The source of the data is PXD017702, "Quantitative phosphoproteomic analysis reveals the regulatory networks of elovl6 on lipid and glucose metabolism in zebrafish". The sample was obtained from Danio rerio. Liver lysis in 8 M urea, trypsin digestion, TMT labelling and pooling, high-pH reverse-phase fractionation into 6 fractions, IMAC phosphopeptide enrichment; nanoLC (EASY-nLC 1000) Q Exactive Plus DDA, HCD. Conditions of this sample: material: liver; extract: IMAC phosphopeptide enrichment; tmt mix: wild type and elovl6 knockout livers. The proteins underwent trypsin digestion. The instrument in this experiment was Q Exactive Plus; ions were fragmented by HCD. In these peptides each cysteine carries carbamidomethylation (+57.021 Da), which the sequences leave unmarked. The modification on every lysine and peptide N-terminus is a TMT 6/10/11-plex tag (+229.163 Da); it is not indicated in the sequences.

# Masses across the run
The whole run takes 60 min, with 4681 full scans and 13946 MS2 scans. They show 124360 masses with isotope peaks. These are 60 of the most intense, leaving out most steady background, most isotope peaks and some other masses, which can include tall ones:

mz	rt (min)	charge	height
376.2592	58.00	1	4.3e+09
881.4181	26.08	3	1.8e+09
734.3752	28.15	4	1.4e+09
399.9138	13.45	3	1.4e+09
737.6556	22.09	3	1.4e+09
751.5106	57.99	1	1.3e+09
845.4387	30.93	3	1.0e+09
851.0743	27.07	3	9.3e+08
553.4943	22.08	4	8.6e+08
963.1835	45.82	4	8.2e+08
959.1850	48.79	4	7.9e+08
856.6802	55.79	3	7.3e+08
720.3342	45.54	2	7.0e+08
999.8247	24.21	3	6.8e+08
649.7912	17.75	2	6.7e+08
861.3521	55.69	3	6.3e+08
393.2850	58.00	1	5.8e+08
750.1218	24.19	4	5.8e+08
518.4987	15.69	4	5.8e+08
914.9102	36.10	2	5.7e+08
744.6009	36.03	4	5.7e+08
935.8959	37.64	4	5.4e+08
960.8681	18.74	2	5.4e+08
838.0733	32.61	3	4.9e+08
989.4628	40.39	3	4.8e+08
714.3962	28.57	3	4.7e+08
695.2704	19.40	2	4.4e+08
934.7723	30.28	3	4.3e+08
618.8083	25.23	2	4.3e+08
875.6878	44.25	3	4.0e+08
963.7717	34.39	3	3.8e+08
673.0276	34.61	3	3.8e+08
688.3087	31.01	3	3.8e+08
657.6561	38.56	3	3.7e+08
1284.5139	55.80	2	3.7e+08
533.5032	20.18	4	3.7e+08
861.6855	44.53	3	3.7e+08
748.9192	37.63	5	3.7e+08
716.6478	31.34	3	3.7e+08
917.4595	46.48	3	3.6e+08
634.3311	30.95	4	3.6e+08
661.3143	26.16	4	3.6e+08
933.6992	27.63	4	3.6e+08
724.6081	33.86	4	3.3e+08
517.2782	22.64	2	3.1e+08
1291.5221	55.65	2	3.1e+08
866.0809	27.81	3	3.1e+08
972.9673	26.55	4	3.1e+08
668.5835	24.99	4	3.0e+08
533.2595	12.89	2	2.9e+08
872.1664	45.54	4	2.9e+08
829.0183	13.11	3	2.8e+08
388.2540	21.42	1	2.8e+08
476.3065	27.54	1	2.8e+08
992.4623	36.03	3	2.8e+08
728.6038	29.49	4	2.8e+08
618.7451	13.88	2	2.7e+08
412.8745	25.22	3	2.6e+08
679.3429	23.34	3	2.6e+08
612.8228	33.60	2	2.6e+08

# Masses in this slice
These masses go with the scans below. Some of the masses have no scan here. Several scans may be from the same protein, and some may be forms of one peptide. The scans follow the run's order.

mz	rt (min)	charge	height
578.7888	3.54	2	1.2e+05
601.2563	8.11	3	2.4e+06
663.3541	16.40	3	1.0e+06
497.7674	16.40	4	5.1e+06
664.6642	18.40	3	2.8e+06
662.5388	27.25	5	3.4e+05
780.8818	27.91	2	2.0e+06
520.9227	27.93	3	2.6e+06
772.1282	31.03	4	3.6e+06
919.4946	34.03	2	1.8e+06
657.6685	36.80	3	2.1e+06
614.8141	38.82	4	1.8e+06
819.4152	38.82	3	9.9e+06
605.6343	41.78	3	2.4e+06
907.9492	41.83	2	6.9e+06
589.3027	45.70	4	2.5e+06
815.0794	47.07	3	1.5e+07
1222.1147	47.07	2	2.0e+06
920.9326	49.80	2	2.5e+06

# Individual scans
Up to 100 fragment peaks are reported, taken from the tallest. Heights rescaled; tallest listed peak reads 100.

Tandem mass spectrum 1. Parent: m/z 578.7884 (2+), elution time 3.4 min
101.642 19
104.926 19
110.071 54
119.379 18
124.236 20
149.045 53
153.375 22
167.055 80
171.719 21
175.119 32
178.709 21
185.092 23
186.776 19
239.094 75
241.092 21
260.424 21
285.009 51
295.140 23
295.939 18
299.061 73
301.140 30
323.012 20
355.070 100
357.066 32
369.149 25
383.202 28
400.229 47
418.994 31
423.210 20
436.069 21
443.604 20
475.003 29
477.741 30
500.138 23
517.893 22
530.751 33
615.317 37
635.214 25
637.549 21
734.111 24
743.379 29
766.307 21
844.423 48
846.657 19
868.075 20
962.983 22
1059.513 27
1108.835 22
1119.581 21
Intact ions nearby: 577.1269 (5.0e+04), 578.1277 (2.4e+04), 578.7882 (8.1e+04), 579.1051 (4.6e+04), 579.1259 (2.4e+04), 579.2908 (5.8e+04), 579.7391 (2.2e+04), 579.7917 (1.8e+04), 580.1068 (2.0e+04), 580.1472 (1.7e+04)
Annotated peaks: none made
Suggested sequence: no reliable match

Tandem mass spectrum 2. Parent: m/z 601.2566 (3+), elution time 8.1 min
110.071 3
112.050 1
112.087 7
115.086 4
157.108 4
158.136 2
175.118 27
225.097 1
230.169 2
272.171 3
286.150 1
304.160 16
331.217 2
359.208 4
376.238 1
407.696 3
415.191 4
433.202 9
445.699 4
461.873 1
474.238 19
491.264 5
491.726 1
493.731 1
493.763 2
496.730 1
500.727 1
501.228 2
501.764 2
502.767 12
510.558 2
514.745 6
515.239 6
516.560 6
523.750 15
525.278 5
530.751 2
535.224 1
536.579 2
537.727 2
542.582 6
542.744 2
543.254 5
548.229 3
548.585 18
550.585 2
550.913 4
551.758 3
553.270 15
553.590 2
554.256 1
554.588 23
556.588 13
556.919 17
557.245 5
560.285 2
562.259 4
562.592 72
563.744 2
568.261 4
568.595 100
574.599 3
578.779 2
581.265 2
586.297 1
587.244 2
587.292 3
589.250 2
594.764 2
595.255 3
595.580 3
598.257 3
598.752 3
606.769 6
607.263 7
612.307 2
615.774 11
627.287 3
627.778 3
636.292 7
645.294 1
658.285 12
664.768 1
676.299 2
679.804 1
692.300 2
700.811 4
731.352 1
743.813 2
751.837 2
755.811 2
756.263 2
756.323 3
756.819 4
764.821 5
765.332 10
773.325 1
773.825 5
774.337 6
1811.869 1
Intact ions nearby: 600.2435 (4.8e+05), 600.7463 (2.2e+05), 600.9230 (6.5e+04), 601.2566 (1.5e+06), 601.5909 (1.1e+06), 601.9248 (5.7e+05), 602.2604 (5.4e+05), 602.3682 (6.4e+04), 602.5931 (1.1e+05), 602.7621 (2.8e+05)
Annotated peaks: y1 at 175.118 | y2 at 304.160 | y3 at 433.202 | y4 at 548.229 | y7 2+ at 445.699 | y8 2+ at 523.750 | y9 2+ at 581.265 | y10 2+ at 664.768 | b1 at 359.208 | b2 at 474.238 | b4 at 756.263 | y1-H2O at 157.108 | y2-H2O at 286.150 | y3-H2O at 415.191 | y8-H2O 2+ at 514.745 | y8-NH3 2+ at 515.239 | y10-H3PO4 2+ at 615.774 | b3-H3PO4 at 543.254 | b4-H3PO4 at 658.285 | b5-H3PO4 2+ at 407.696 | b7-H3PO4 2+ at 500.727 | b8-H3PO4 2+ at 578.779 | b9-H3PO4 2+ at 636.292 | b10-H3PO4 2+ at 700.811 | b11-H3PO4 2+ at 765.332 | a1 at 331.217 | prec-H3PO4 3+ at 568.595 | prec-H2O 3+ at 595.255 | prec-NH3 3+ at 595.580 | imm(R-NH3) at 112.087 | tag ion at 230.169 | b7-H3PO4 2+ M+1 at 501.228
Suggested sequence: EDS[Phospho]DRGERDEER
Certainty: secure

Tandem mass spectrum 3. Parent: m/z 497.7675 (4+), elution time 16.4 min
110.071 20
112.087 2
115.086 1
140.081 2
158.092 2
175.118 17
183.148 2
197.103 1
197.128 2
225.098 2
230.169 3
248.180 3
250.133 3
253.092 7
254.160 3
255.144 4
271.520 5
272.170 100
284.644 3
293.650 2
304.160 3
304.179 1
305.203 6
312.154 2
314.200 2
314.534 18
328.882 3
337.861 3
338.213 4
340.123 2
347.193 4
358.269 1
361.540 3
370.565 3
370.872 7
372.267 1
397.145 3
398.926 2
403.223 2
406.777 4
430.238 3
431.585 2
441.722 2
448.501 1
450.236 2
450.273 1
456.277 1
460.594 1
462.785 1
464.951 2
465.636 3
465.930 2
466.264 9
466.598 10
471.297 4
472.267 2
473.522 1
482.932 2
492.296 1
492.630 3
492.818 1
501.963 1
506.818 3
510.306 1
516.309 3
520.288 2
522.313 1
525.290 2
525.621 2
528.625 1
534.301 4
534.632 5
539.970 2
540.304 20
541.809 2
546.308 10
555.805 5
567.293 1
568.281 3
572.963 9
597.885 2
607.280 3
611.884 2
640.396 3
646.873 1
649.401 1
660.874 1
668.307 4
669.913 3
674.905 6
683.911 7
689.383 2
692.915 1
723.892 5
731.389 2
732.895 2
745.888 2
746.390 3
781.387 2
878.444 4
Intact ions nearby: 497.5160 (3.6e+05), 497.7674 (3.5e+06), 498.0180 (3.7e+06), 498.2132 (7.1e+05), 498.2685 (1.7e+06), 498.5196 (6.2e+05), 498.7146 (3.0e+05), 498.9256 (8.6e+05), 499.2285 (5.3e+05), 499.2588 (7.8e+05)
Annotated peaks: y1 at 175.118 | y2 at 272.170 | y6 at 668.307 | y7 at 781.387 | y8 at 878.444 | b2 2+ at 372.267 | b3 3+ at 304.179 | b4 2+ at 520.288 | b4 3+ at 347.193 | b5 2+ at 555.805 | b5 3+ at 370.872 | b6 3+ at 403.223 | b7 2+ at 660.874 | b8 2+ at 689.383 | b9 2+ at 732.895 | b11 3+ at 572.963 | y1-NH3 at 158.092 | y2-H2O at 254.160 | y2-NH3 at 255.144 | b3-H3PO4 2+ at 406.777 | b4-H3PO4 2+ at 471.297 | b5-H3PO4 2+ at 506.818 | b7-H3PO4 2+ at 611.884 | b8-H3PO4 2+ at 640.396 | b9-H3PO4 2+ at 683.911 | b9-H2O 2+ at 723.892 | int. SH-CO at 197.103 | int. SH at 225.098 | int. HD at 253.092 | int. SHD at 340.123 | int. GSHD at 397.145 | int. PLGSHD at 607.280 | imm(H) at 110.071 | imm(R-NH3) at 112.087 | tag ion at 230.169
Suggested sequence: RKS[Phospho]EAPLGSHDPR
Certainty: secure

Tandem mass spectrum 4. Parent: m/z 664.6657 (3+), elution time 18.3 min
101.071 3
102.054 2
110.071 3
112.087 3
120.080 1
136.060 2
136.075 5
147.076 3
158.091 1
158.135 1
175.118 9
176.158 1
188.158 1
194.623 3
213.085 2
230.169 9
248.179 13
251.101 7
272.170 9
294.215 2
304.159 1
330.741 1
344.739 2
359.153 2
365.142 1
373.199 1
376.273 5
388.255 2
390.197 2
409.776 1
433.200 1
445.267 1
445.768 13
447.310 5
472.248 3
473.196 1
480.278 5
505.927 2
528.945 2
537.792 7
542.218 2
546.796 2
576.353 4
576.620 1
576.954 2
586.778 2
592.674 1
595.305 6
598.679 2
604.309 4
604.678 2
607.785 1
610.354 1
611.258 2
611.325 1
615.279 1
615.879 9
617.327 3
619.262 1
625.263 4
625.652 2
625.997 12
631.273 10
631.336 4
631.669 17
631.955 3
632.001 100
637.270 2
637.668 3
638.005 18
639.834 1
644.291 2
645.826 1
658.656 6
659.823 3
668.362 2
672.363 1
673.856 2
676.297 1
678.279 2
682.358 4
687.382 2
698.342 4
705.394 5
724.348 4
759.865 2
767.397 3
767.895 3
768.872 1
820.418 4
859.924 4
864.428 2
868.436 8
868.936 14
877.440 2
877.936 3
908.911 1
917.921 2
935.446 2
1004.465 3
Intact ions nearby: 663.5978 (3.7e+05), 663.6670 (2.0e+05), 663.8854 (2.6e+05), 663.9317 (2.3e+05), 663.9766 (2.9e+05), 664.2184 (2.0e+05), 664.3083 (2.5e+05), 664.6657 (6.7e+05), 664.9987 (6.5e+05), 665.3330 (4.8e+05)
Annotated peaks: y1 at 376.273 | y2 at 447.310 | y3 at 576.353 | y4 at 705.394 | y5 at 820.418 | y6 at 935.446 | b1 2+ at 294.215 | b2 2+ at 344.739 | b3 2+ at 388.255 | b4 2+ at 445.768 | b6 2+ at 586.778 | b7 2+ at 644.291 | y4-H2O at 687.382 | y7-H3PO4 at 1004.465 | b5-H3PO4 2+ at 480.278 | b6-H3PO4 2+ at 537.792 | b7-H3PO4 2+ at 595.305 | b8-H3PO4 2+ at 659.823 | b9-H3PO4 2+ at 724.348 | b10-H3PO4 2+ at 759.865 | prec-H3PO4 3+ at 632.001 | prec-H2O 3+ at 658.656 | imm(E) at 102.054 | tag ion at 230.169
Suggested sequence: KTSDS[Phospho]DDEEAK
Certainty: secure

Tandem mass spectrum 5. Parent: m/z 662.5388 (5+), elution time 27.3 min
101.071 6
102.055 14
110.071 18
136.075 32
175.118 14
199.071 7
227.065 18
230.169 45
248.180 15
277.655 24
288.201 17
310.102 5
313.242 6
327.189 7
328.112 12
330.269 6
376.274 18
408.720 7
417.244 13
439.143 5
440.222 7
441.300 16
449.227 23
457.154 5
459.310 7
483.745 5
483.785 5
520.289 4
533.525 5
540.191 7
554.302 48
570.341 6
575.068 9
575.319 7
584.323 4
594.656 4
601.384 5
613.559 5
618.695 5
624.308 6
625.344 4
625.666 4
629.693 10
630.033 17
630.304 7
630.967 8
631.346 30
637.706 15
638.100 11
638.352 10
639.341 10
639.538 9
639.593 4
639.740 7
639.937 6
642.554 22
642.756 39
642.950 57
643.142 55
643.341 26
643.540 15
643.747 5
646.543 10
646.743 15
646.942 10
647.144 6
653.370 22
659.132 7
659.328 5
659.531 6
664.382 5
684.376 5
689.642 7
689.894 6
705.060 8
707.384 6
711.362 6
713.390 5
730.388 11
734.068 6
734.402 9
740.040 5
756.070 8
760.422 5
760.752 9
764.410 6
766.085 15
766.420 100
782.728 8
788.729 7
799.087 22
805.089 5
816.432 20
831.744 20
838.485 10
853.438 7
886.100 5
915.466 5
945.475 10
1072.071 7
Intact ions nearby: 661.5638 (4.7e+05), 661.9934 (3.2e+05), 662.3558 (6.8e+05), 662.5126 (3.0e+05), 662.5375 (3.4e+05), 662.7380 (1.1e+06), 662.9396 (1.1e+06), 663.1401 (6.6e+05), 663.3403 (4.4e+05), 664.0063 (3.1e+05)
Annotated peaks: y1 at 175.118 | y2 at 288.201 | y3 at 417.244 | y4 at 554.302 | y4 2+ at 277.655 | y5 at 653.370 | y5 2+ at 327.189 | y6 at 816.432 | y6 2+ at 408.720 | y7 at 945.475 | y10 2+ at 624.308 | b10 3+ at 520.289 | b17 3+ at 788.729 | b18 3+ at 831.744 | b19 3+ at 886.100 | b8-H3PO4 2+ at 483.785 | b12-H2O 2+ at 915.466 | prec-NH3 5+ at 659.132 | imm(Q) at 101.071 | imm(E) at 102.055 | imm(H) at 110.071 | imm(Y) at 136.075 | tag ion at 230.169 | prec-NH3 5+ M+1 at 659.328 | prec-NH3 5+ M+2 at 659.531
Suggested sequence: VAGGLRNS[Phospho]KHECTLSSQEYVHELR
Certainty: favoured
Alternatives: VAGGLRNSKHECT[Phospho]LSSQEYVHELR (outside chance); VAGGLRNSKHECTLS[Phospho]SQEYVHELR (outside chance); VAGGLRNSKHECTLSS[Phospho]QEYVHELR (outside chance)

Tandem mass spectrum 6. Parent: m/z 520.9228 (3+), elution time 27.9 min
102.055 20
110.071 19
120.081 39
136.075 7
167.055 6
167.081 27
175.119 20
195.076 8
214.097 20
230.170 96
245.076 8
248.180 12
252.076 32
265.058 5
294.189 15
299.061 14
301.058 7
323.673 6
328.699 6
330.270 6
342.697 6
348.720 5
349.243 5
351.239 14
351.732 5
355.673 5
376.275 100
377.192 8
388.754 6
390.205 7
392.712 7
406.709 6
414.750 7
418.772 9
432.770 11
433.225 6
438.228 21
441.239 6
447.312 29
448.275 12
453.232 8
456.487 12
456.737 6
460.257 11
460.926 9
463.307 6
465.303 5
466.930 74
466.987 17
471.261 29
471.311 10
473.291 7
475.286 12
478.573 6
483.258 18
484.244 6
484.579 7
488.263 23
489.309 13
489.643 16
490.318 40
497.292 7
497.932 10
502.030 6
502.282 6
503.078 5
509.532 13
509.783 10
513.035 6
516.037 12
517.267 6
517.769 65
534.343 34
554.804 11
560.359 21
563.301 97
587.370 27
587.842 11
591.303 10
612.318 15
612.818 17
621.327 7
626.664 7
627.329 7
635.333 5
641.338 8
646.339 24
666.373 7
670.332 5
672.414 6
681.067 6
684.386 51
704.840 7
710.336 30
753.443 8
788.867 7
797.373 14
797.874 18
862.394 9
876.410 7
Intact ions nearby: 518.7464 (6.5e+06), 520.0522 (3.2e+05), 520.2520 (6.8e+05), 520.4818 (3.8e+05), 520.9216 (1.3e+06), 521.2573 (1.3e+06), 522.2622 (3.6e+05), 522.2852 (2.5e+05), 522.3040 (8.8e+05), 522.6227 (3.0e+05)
Annotated peaks: y1 at 376.275 | y2 at 490.318 | y3 at 587.370 | y3 2+ at 294.189 | b2 at 448.275 | b3 at 563.301 | b4 at 710.336 | y2-NH3 at 473.291 | y4-H3PO4 2+ at 328.699 | y5-H3PO4 at 753.443 | b4-CH4SO at 646.339 | b6-H3PO4 at 876.410 | a1 at 349.243 | prec-H3PO4 3+ at 488.263 | imm(F) at 120.081 | tag ion at 230.170
Suggested sequence: FADM[Oxidation]PS[Phospho]PNK
Certainty: secure

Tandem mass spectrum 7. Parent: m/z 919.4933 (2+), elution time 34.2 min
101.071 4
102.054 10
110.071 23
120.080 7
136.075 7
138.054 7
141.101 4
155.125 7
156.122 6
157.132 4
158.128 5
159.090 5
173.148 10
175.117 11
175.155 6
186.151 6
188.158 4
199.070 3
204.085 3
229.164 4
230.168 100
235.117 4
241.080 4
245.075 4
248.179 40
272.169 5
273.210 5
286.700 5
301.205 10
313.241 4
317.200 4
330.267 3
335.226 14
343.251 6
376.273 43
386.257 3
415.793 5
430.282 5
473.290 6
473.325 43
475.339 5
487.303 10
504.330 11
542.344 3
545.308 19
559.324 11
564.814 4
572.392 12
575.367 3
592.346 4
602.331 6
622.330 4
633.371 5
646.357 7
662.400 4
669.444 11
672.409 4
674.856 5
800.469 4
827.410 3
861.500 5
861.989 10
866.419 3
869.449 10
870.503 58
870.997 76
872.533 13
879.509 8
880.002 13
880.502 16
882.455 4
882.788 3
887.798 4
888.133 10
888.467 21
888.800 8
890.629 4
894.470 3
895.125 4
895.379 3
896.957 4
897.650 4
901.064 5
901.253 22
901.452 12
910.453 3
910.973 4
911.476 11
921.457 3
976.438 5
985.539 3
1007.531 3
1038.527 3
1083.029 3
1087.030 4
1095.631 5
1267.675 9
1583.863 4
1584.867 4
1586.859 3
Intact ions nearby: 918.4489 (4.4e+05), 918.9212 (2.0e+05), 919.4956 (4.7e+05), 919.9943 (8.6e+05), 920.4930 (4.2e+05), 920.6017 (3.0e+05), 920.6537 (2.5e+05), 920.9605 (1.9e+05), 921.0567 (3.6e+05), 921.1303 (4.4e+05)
Annotated peaks: y1 at 376.273 | y2 at 473.325 | b1 at 317.200 | b2 at 430.282 | b3 at 559.324 | b4 at 672.409 | b5 at 800.469 | b7 at 985.539 | y3-H3PO4 at 542.344 | b10-H3PO4 at 1267.675 | prec-H3PO4 2+ at 870.503 | prec-NH3 2+ at 910.973 | imm(Q) at 101.071 | imm(E) at 102.054 | tag ion at 230.168
Suggested sequence: SLEIQNANVS[Phospho]PK
Certainty: secure

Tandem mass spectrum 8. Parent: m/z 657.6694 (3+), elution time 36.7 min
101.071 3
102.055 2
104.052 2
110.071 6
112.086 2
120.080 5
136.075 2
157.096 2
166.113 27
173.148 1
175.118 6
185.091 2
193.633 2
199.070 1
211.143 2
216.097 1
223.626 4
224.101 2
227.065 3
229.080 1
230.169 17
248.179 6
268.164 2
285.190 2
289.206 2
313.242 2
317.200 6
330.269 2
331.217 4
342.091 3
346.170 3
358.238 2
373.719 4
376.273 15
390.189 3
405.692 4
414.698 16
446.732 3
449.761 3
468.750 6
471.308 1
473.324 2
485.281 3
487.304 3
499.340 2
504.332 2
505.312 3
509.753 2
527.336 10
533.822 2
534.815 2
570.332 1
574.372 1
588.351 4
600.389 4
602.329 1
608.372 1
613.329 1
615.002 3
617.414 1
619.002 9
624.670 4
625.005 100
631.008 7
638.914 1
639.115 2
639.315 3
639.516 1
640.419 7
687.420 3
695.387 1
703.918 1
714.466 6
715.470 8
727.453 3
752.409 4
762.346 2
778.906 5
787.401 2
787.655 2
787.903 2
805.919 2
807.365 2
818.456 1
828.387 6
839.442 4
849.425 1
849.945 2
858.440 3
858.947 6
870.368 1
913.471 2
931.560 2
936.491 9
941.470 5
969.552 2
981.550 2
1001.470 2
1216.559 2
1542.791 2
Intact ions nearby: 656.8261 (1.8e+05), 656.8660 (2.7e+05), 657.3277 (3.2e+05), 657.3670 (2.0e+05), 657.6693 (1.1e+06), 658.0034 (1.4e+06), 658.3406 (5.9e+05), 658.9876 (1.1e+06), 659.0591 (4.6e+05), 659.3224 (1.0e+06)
Annotated peaks: y1 at 175.118 | y2 at 331.217 | y2 2+ at 166.113 | y3 2+ at 223.626 | y6 2+ at 390.189 | y7 2+ at 446.732 | b1 at 317.200 | b3 at 527.336 | b4 at 640.419 | b5 at 727.453 | y6-NH3 at 762.346 | y9-H3PO4 2+ at 509.753 | y14-H3PO4 2+ at 778.906 | b8-H3PO4 at 981.550 | b13-H3PO4 at 1542.791 | b14-H3PO4 2+ at 849.945 | a1 at 289.206 | a3 at 499.340 | prec-H3PO4 3+ at 625.005 | int. PL at 211.143 | int. SQ at 216.097 | imm(Q) at 101.071 | imm(E) at 102.055 | imm(R-NH3) at 112.086 | imm(F) at 120.080 | tag ion at 230.169
Suggested sequence: SPLISQGS[Phospho]LGFEDRR
Certainty: secure

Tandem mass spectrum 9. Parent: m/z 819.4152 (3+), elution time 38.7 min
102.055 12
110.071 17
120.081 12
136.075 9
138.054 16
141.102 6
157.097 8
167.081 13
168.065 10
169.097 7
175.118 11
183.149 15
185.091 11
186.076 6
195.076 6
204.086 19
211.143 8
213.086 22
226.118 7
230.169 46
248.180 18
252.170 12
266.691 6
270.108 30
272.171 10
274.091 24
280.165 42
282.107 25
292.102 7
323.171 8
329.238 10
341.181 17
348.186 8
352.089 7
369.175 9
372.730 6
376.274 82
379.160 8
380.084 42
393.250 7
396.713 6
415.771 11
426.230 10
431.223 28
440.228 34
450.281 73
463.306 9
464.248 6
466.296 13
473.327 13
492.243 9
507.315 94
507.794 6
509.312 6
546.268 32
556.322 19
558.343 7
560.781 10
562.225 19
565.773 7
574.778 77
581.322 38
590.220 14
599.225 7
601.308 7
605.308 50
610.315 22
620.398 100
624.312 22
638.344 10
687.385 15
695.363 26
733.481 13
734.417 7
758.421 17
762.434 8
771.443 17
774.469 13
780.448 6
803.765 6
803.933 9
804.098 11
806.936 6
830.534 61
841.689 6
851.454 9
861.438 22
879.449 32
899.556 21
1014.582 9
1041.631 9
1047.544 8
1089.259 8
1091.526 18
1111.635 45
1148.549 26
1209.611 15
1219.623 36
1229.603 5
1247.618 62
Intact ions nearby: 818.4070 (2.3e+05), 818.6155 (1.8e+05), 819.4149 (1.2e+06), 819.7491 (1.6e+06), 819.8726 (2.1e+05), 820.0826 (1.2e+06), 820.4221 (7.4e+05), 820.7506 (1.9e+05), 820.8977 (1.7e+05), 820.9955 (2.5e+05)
Annotated peaks: y1 at 376.274 | y2 at 507.315 | y3 at 620.398 | y4 at 733.481 | y5 at 830.534 | y5 2+ at 415.771 | y8 at 1209.611 | y8 2+ at 605.308 | b1 at 329.238 | b2 at 466.296 | b3 at 581.322 | b4 at 638.344 | b5 at 695.363 | b5 2+ at 348.186 | b6 2+ at 396.713 | b7 at 879.449 | b7 2+ at 440.228 | b9 at 1091.526 | b9 2+ at 546.268 | b10 at 1148.549 | b10 2+ at 574.778 | b11 at 1247.618 | b11 2+ at 624.312 | y6-H3PO4 at 899.556 | y6-H3PO4 2+ at 450.281 | y7-H3PO4 at 1014.582 | y7-H3PO4 2+ at 507.794 | y8-H3PO4 at 1111.635 | y8-H3PO4 2+ at 556.322 | b7-H2O at 861.438 | b7-H2O 2+ at 431.223 | b10-H2O 2+ at 565.773 | b11-H2O at 1229.603 | a7 at 851.454 | a11 at 1219.623 | int. GV at 157.097 | int. PS-H2O at 167.081 | int. PI-CO at 183.149 | int. PS at 185.091 | int. PI at 211.143 | int. PD at 213.086 | int. PDG at 270.108 | int. PDGV at 369.175 | int. PDS[Phospho] at 380.084 | int. PDS[Phospho]PI at 590.220 | imm(H) at 110.071 | tag ion at 230.169
Suggested sequence: VHDGGPSPDGVPDS[Phospho]PILMK
Certainty: secure

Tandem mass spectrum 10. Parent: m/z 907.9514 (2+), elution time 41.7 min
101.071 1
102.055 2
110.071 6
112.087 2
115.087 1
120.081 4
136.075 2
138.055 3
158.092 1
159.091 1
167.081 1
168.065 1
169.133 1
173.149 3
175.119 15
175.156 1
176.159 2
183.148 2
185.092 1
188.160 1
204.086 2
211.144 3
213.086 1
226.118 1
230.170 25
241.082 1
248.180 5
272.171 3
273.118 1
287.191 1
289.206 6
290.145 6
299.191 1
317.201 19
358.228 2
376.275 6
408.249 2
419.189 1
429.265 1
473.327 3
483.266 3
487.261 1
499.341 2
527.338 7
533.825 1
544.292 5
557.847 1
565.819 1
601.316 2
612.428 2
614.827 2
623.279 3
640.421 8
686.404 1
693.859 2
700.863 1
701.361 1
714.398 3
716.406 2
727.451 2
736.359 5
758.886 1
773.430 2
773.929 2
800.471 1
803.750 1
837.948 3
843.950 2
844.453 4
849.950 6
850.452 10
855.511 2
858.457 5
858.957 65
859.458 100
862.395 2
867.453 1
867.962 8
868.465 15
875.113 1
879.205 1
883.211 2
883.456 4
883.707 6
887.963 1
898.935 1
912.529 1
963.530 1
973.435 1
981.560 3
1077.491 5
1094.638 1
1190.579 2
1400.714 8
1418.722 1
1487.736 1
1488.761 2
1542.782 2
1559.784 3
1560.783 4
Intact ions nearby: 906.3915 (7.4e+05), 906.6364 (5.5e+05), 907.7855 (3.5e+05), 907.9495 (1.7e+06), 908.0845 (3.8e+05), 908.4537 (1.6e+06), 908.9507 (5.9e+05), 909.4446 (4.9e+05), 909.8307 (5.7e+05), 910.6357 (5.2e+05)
Relative to scan 8, this peptide measures about 156.10 Da lighter. The peaks in common include that scan's b1, b3, b4, b5 and y1.
Annotated peaks: y1 at 175.119 | y2 at 290.145 | y3 at 419.189 | y5 at 623.279 | y6 at 736.359 | b1 at 317.201 | b3 at 527.338 | b4 at 640.421 | b5 at 727.451 | b6 at 855.511 | b7 at 912.529 | y1-NH3 at 158.092 | y2-NH3 at 273.118 | y8-H3PO4 at 862.395 | y10-H3PO4 at 1077.491 | y11-H3PO4 at 1190.579 | y13-H3PO4 at 1400.714 | y13-H3PO4 2+ at 700.863 | b8-H3PO4 at 981.560 | b9-H3PO4 at 1094.638 | b13-H3PO4 at 1542.782 | a1 at 289.206 | a3 at 499.341 | a4 at 612.428 | prec-H3PO4 2+ at 858.957 | prec-H2O 2+ at 898.935 | imm(Q) at 101.071 | imm(E) at 102.055 | imm(R-NH3) at 112.087 | imm(F) at 120.081 | tag ion at 230.170 | y13-H3PO4 2+ M+1 at 701.361 | prec-H3PO4 2+ M+1 at 859.458
Suggested sequence: SPLISQGS[Phospho]LGFEDR
Certainty: secure

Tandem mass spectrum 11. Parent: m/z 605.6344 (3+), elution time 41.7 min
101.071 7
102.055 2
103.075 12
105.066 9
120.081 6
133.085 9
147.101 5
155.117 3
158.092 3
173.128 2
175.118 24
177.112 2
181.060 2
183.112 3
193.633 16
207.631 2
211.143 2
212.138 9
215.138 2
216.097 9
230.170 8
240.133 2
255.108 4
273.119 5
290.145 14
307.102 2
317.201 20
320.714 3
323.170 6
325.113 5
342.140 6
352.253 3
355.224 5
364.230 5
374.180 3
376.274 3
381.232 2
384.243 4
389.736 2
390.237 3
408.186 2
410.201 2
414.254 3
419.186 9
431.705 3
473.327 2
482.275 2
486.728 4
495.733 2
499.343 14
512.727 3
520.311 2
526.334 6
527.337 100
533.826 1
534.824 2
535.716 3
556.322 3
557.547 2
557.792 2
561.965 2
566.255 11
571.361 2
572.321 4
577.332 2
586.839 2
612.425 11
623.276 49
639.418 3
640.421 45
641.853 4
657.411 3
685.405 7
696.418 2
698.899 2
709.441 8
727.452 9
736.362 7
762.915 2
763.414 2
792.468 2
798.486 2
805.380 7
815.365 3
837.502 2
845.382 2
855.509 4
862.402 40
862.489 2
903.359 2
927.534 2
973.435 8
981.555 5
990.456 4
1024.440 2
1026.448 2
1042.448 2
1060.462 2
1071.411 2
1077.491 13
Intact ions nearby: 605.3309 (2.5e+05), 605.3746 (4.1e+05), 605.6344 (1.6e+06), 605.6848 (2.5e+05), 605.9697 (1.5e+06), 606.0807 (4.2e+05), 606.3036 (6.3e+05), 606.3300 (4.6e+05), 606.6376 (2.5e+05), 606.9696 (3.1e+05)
Same neutral mass as scan 10, at another charge and at about the same time. Recurring here: that scan's b4, b5, b6, y1, y2, y3, y5 and y6.
Annotated peaks: y1 at 175.118 | y2 at 290.145 | y3 at 419.186 | y4 at 566.255 | y5 at 623.276 | y6 at 736.362 | y7 at 903.359 | b1 at 317.201 | b2 at 414.254 | b3 at 527.337 | b4 at 640.421 | b5 at 727.452 | b6 at 855.509 | y1-NH3 at 158.092 | y2-NH3 at 273.119 | y7-H3PO4 at 805.380 | y8-H3PO4 at 862.402 | y8-H3PO4 2+ at 431.705 | y9-H3PO4 at 990.456 | y9-NH3 at 1071.411 | y9-H3PO4 2+ at 495.733 | y9-H2O 2+ at 535.716 | y10-H3PO4 at 1077.491 | b5-H2O at 709.441 | b6-H2O at 837.502 | b8-H3PO4 at 981.555 | a3 at 499.343 | a4 at 612.425 | int. PL at 211.143 | int. SQ at 216.097 | imm(Q) at 101.071 | imm(E) at 102.055 | imm(F) at 120.081 | tag ion at 230.170
Suggested sequence: SPLISQGS[Phospho]LGFEDR
Certainty: secure

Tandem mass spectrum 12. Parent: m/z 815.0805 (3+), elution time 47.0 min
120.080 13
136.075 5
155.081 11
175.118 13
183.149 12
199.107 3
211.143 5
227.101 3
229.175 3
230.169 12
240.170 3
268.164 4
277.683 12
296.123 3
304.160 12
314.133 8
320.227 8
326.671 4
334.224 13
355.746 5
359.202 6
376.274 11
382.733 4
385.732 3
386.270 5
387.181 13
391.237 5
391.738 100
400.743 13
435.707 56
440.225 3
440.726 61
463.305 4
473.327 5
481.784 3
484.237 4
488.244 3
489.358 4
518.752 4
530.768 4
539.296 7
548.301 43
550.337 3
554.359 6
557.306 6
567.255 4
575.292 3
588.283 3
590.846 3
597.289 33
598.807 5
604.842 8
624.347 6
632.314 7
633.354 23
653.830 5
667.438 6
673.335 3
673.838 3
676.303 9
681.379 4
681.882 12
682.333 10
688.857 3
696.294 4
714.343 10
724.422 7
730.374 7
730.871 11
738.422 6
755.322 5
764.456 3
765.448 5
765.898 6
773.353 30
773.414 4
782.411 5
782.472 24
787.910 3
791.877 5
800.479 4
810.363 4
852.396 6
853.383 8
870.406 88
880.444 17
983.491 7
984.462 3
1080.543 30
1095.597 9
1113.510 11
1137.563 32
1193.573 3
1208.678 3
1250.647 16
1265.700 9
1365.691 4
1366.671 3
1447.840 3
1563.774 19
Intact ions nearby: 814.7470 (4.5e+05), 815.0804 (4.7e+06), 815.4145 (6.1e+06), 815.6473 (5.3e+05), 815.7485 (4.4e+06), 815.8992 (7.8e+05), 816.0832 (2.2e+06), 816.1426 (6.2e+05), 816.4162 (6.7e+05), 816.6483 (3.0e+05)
Annotated peaks: y1 at 175.118 | y2 at 304.160 | y5 at 676.303 | y6 at 773.353 | y6 2+ at 387.181 | y7 at 870.406 | y7 2+ at 435.707 | y8 at 983.491 | y9 at 1080.543 | y10 at 1137.563 | y11 at 1250.647 | y14 at 1563.774 | b1 at 386.270 | b3 2+ at 326.671 | b5 at 880.444 | b5 2+ at 440.726 | b8 at 1193.573 | b8 2+ at 597.289 | b9 2+ at 653.830 | b11 2+ at 730.871 | y7-H2O at 852.396 | y7-NH3 at 853.383 | b3-H3PO4 at 554.359 | b3-H3PO4 2+ at 277.683 | b4-H3PO4 at 667.438 | b4-H3PO4 2+ at 334.224 | b5-H3PO4 at 782.472 | b5-H3PO4 2+ at 391.738 | b7-H2O 2+ at 530.768 | b8-H3PO4 at 1095.597 | b8-H3PO4 2+ at 548.301 | b8-H2O 2+ at 588.283 | b9-H3PO4 at 1208.678 | b9-H3PO4 2+ at 604.842 | b10-H3PO4 at 1265.700 | b10-H3PO4 2+ at 633.354 | b10-H2O 2+ at 673.335 | b11-H3PO4 2+ at 681.882 | b12-H3PO4 2+ at 738.422 | a3 at 624.347 | prec-H3PO4 3+ at 782.411 | int. GP at 155.081 | int. PL-CO at 183.149 | int. PT at 199.107 | int. PL at 211.143 | int. LGP at 268.164 | int. DPT-H2O at 296.123 | int. DPT at 314.133 | int. PTDLG at 484.237 | int. PPGWE at 567.255 | int. PPGWEE at 696.294 | tag ion at 230.169 | b10-H2O 2+ M+1 at 673.838
Suggested sequence: RVS[Phospho]LDPTDLGPLPPGWEER
Certainty: secure

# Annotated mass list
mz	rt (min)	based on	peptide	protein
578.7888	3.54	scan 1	unknown	-
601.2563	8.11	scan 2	EDS[Phospho]DRGERDEER	wbp11
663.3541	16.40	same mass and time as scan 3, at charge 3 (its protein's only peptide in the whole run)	RKS[Phospho]EAPLGSHDPR	pikfyve (rests on one peptide)
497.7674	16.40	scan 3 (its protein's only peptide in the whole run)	RKS[Phospho]EAPLGSHDPR	pikfyve (rests on one peptide)
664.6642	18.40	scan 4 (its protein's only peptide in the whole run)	KTSDS[Phospho]DDEEAK	akap12b (rests on one peptide)
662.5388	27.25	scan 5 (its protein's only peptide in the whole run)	VAGGLRNS[Phospho]KHECTLSSQEYVHELR (site uncertain)	diaph2 (rests on one peptide)
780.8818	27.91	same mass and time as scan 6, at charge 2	FADM[Oxidation]PS[Phospho]PNK	wbp11
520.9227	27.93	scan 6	FADM[Oxidation]PS[Phospho]PNK	wbp11
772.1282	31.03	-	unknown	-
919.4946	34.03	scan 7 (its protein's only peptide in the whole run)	SLEIQNANVS[Phospho]PK	rnf213a (rests on one peptide)
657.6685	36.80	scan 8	SPLISQGS[Phospho]LGFEDRR	cdcp1b
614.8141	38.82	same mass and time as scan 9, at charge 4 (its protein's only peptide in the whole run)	VHDGGPSPDGVPDS[Phospho]PILMK	stim1a (rests on one peptide)
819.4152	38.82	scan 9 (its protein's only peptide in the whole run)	VHDGGPSPDGVPDS[Phospho]PILMK	stim1a (rests on one peptide)
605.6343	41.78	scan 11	SPLISQGS[Phospho]LGFEDR	cdcp1b
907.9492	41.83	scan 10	SPLISQGS[Phospho]LGFEDR	cdcp1b
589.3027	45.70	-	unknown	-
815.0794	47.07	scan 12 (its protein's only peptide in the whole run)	RVS[Phospho]LDPTDLGPLPPGWEER	nedd4a (rests on one peptide)
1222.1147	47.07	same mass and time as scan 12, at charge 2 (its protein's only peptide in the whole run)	RVS[Phospho]LDPTDLGPLPPGWEER	nedd4a (rests on one peptide)
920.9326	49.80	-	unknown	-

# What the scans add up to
- Scans 2 and 6: 2 peptides of WW domain-binding protein 11 (wbp11, Q6P0D5). These scans cover residues 256-267 and 280-288 of its 640 residues.
- Scans 8, 10 and 11: 2 peptides of CUB domain containing protein 1b (cdcp1b, A0A2R8PY98). These scans cover residues 795-809 of its 856 residues.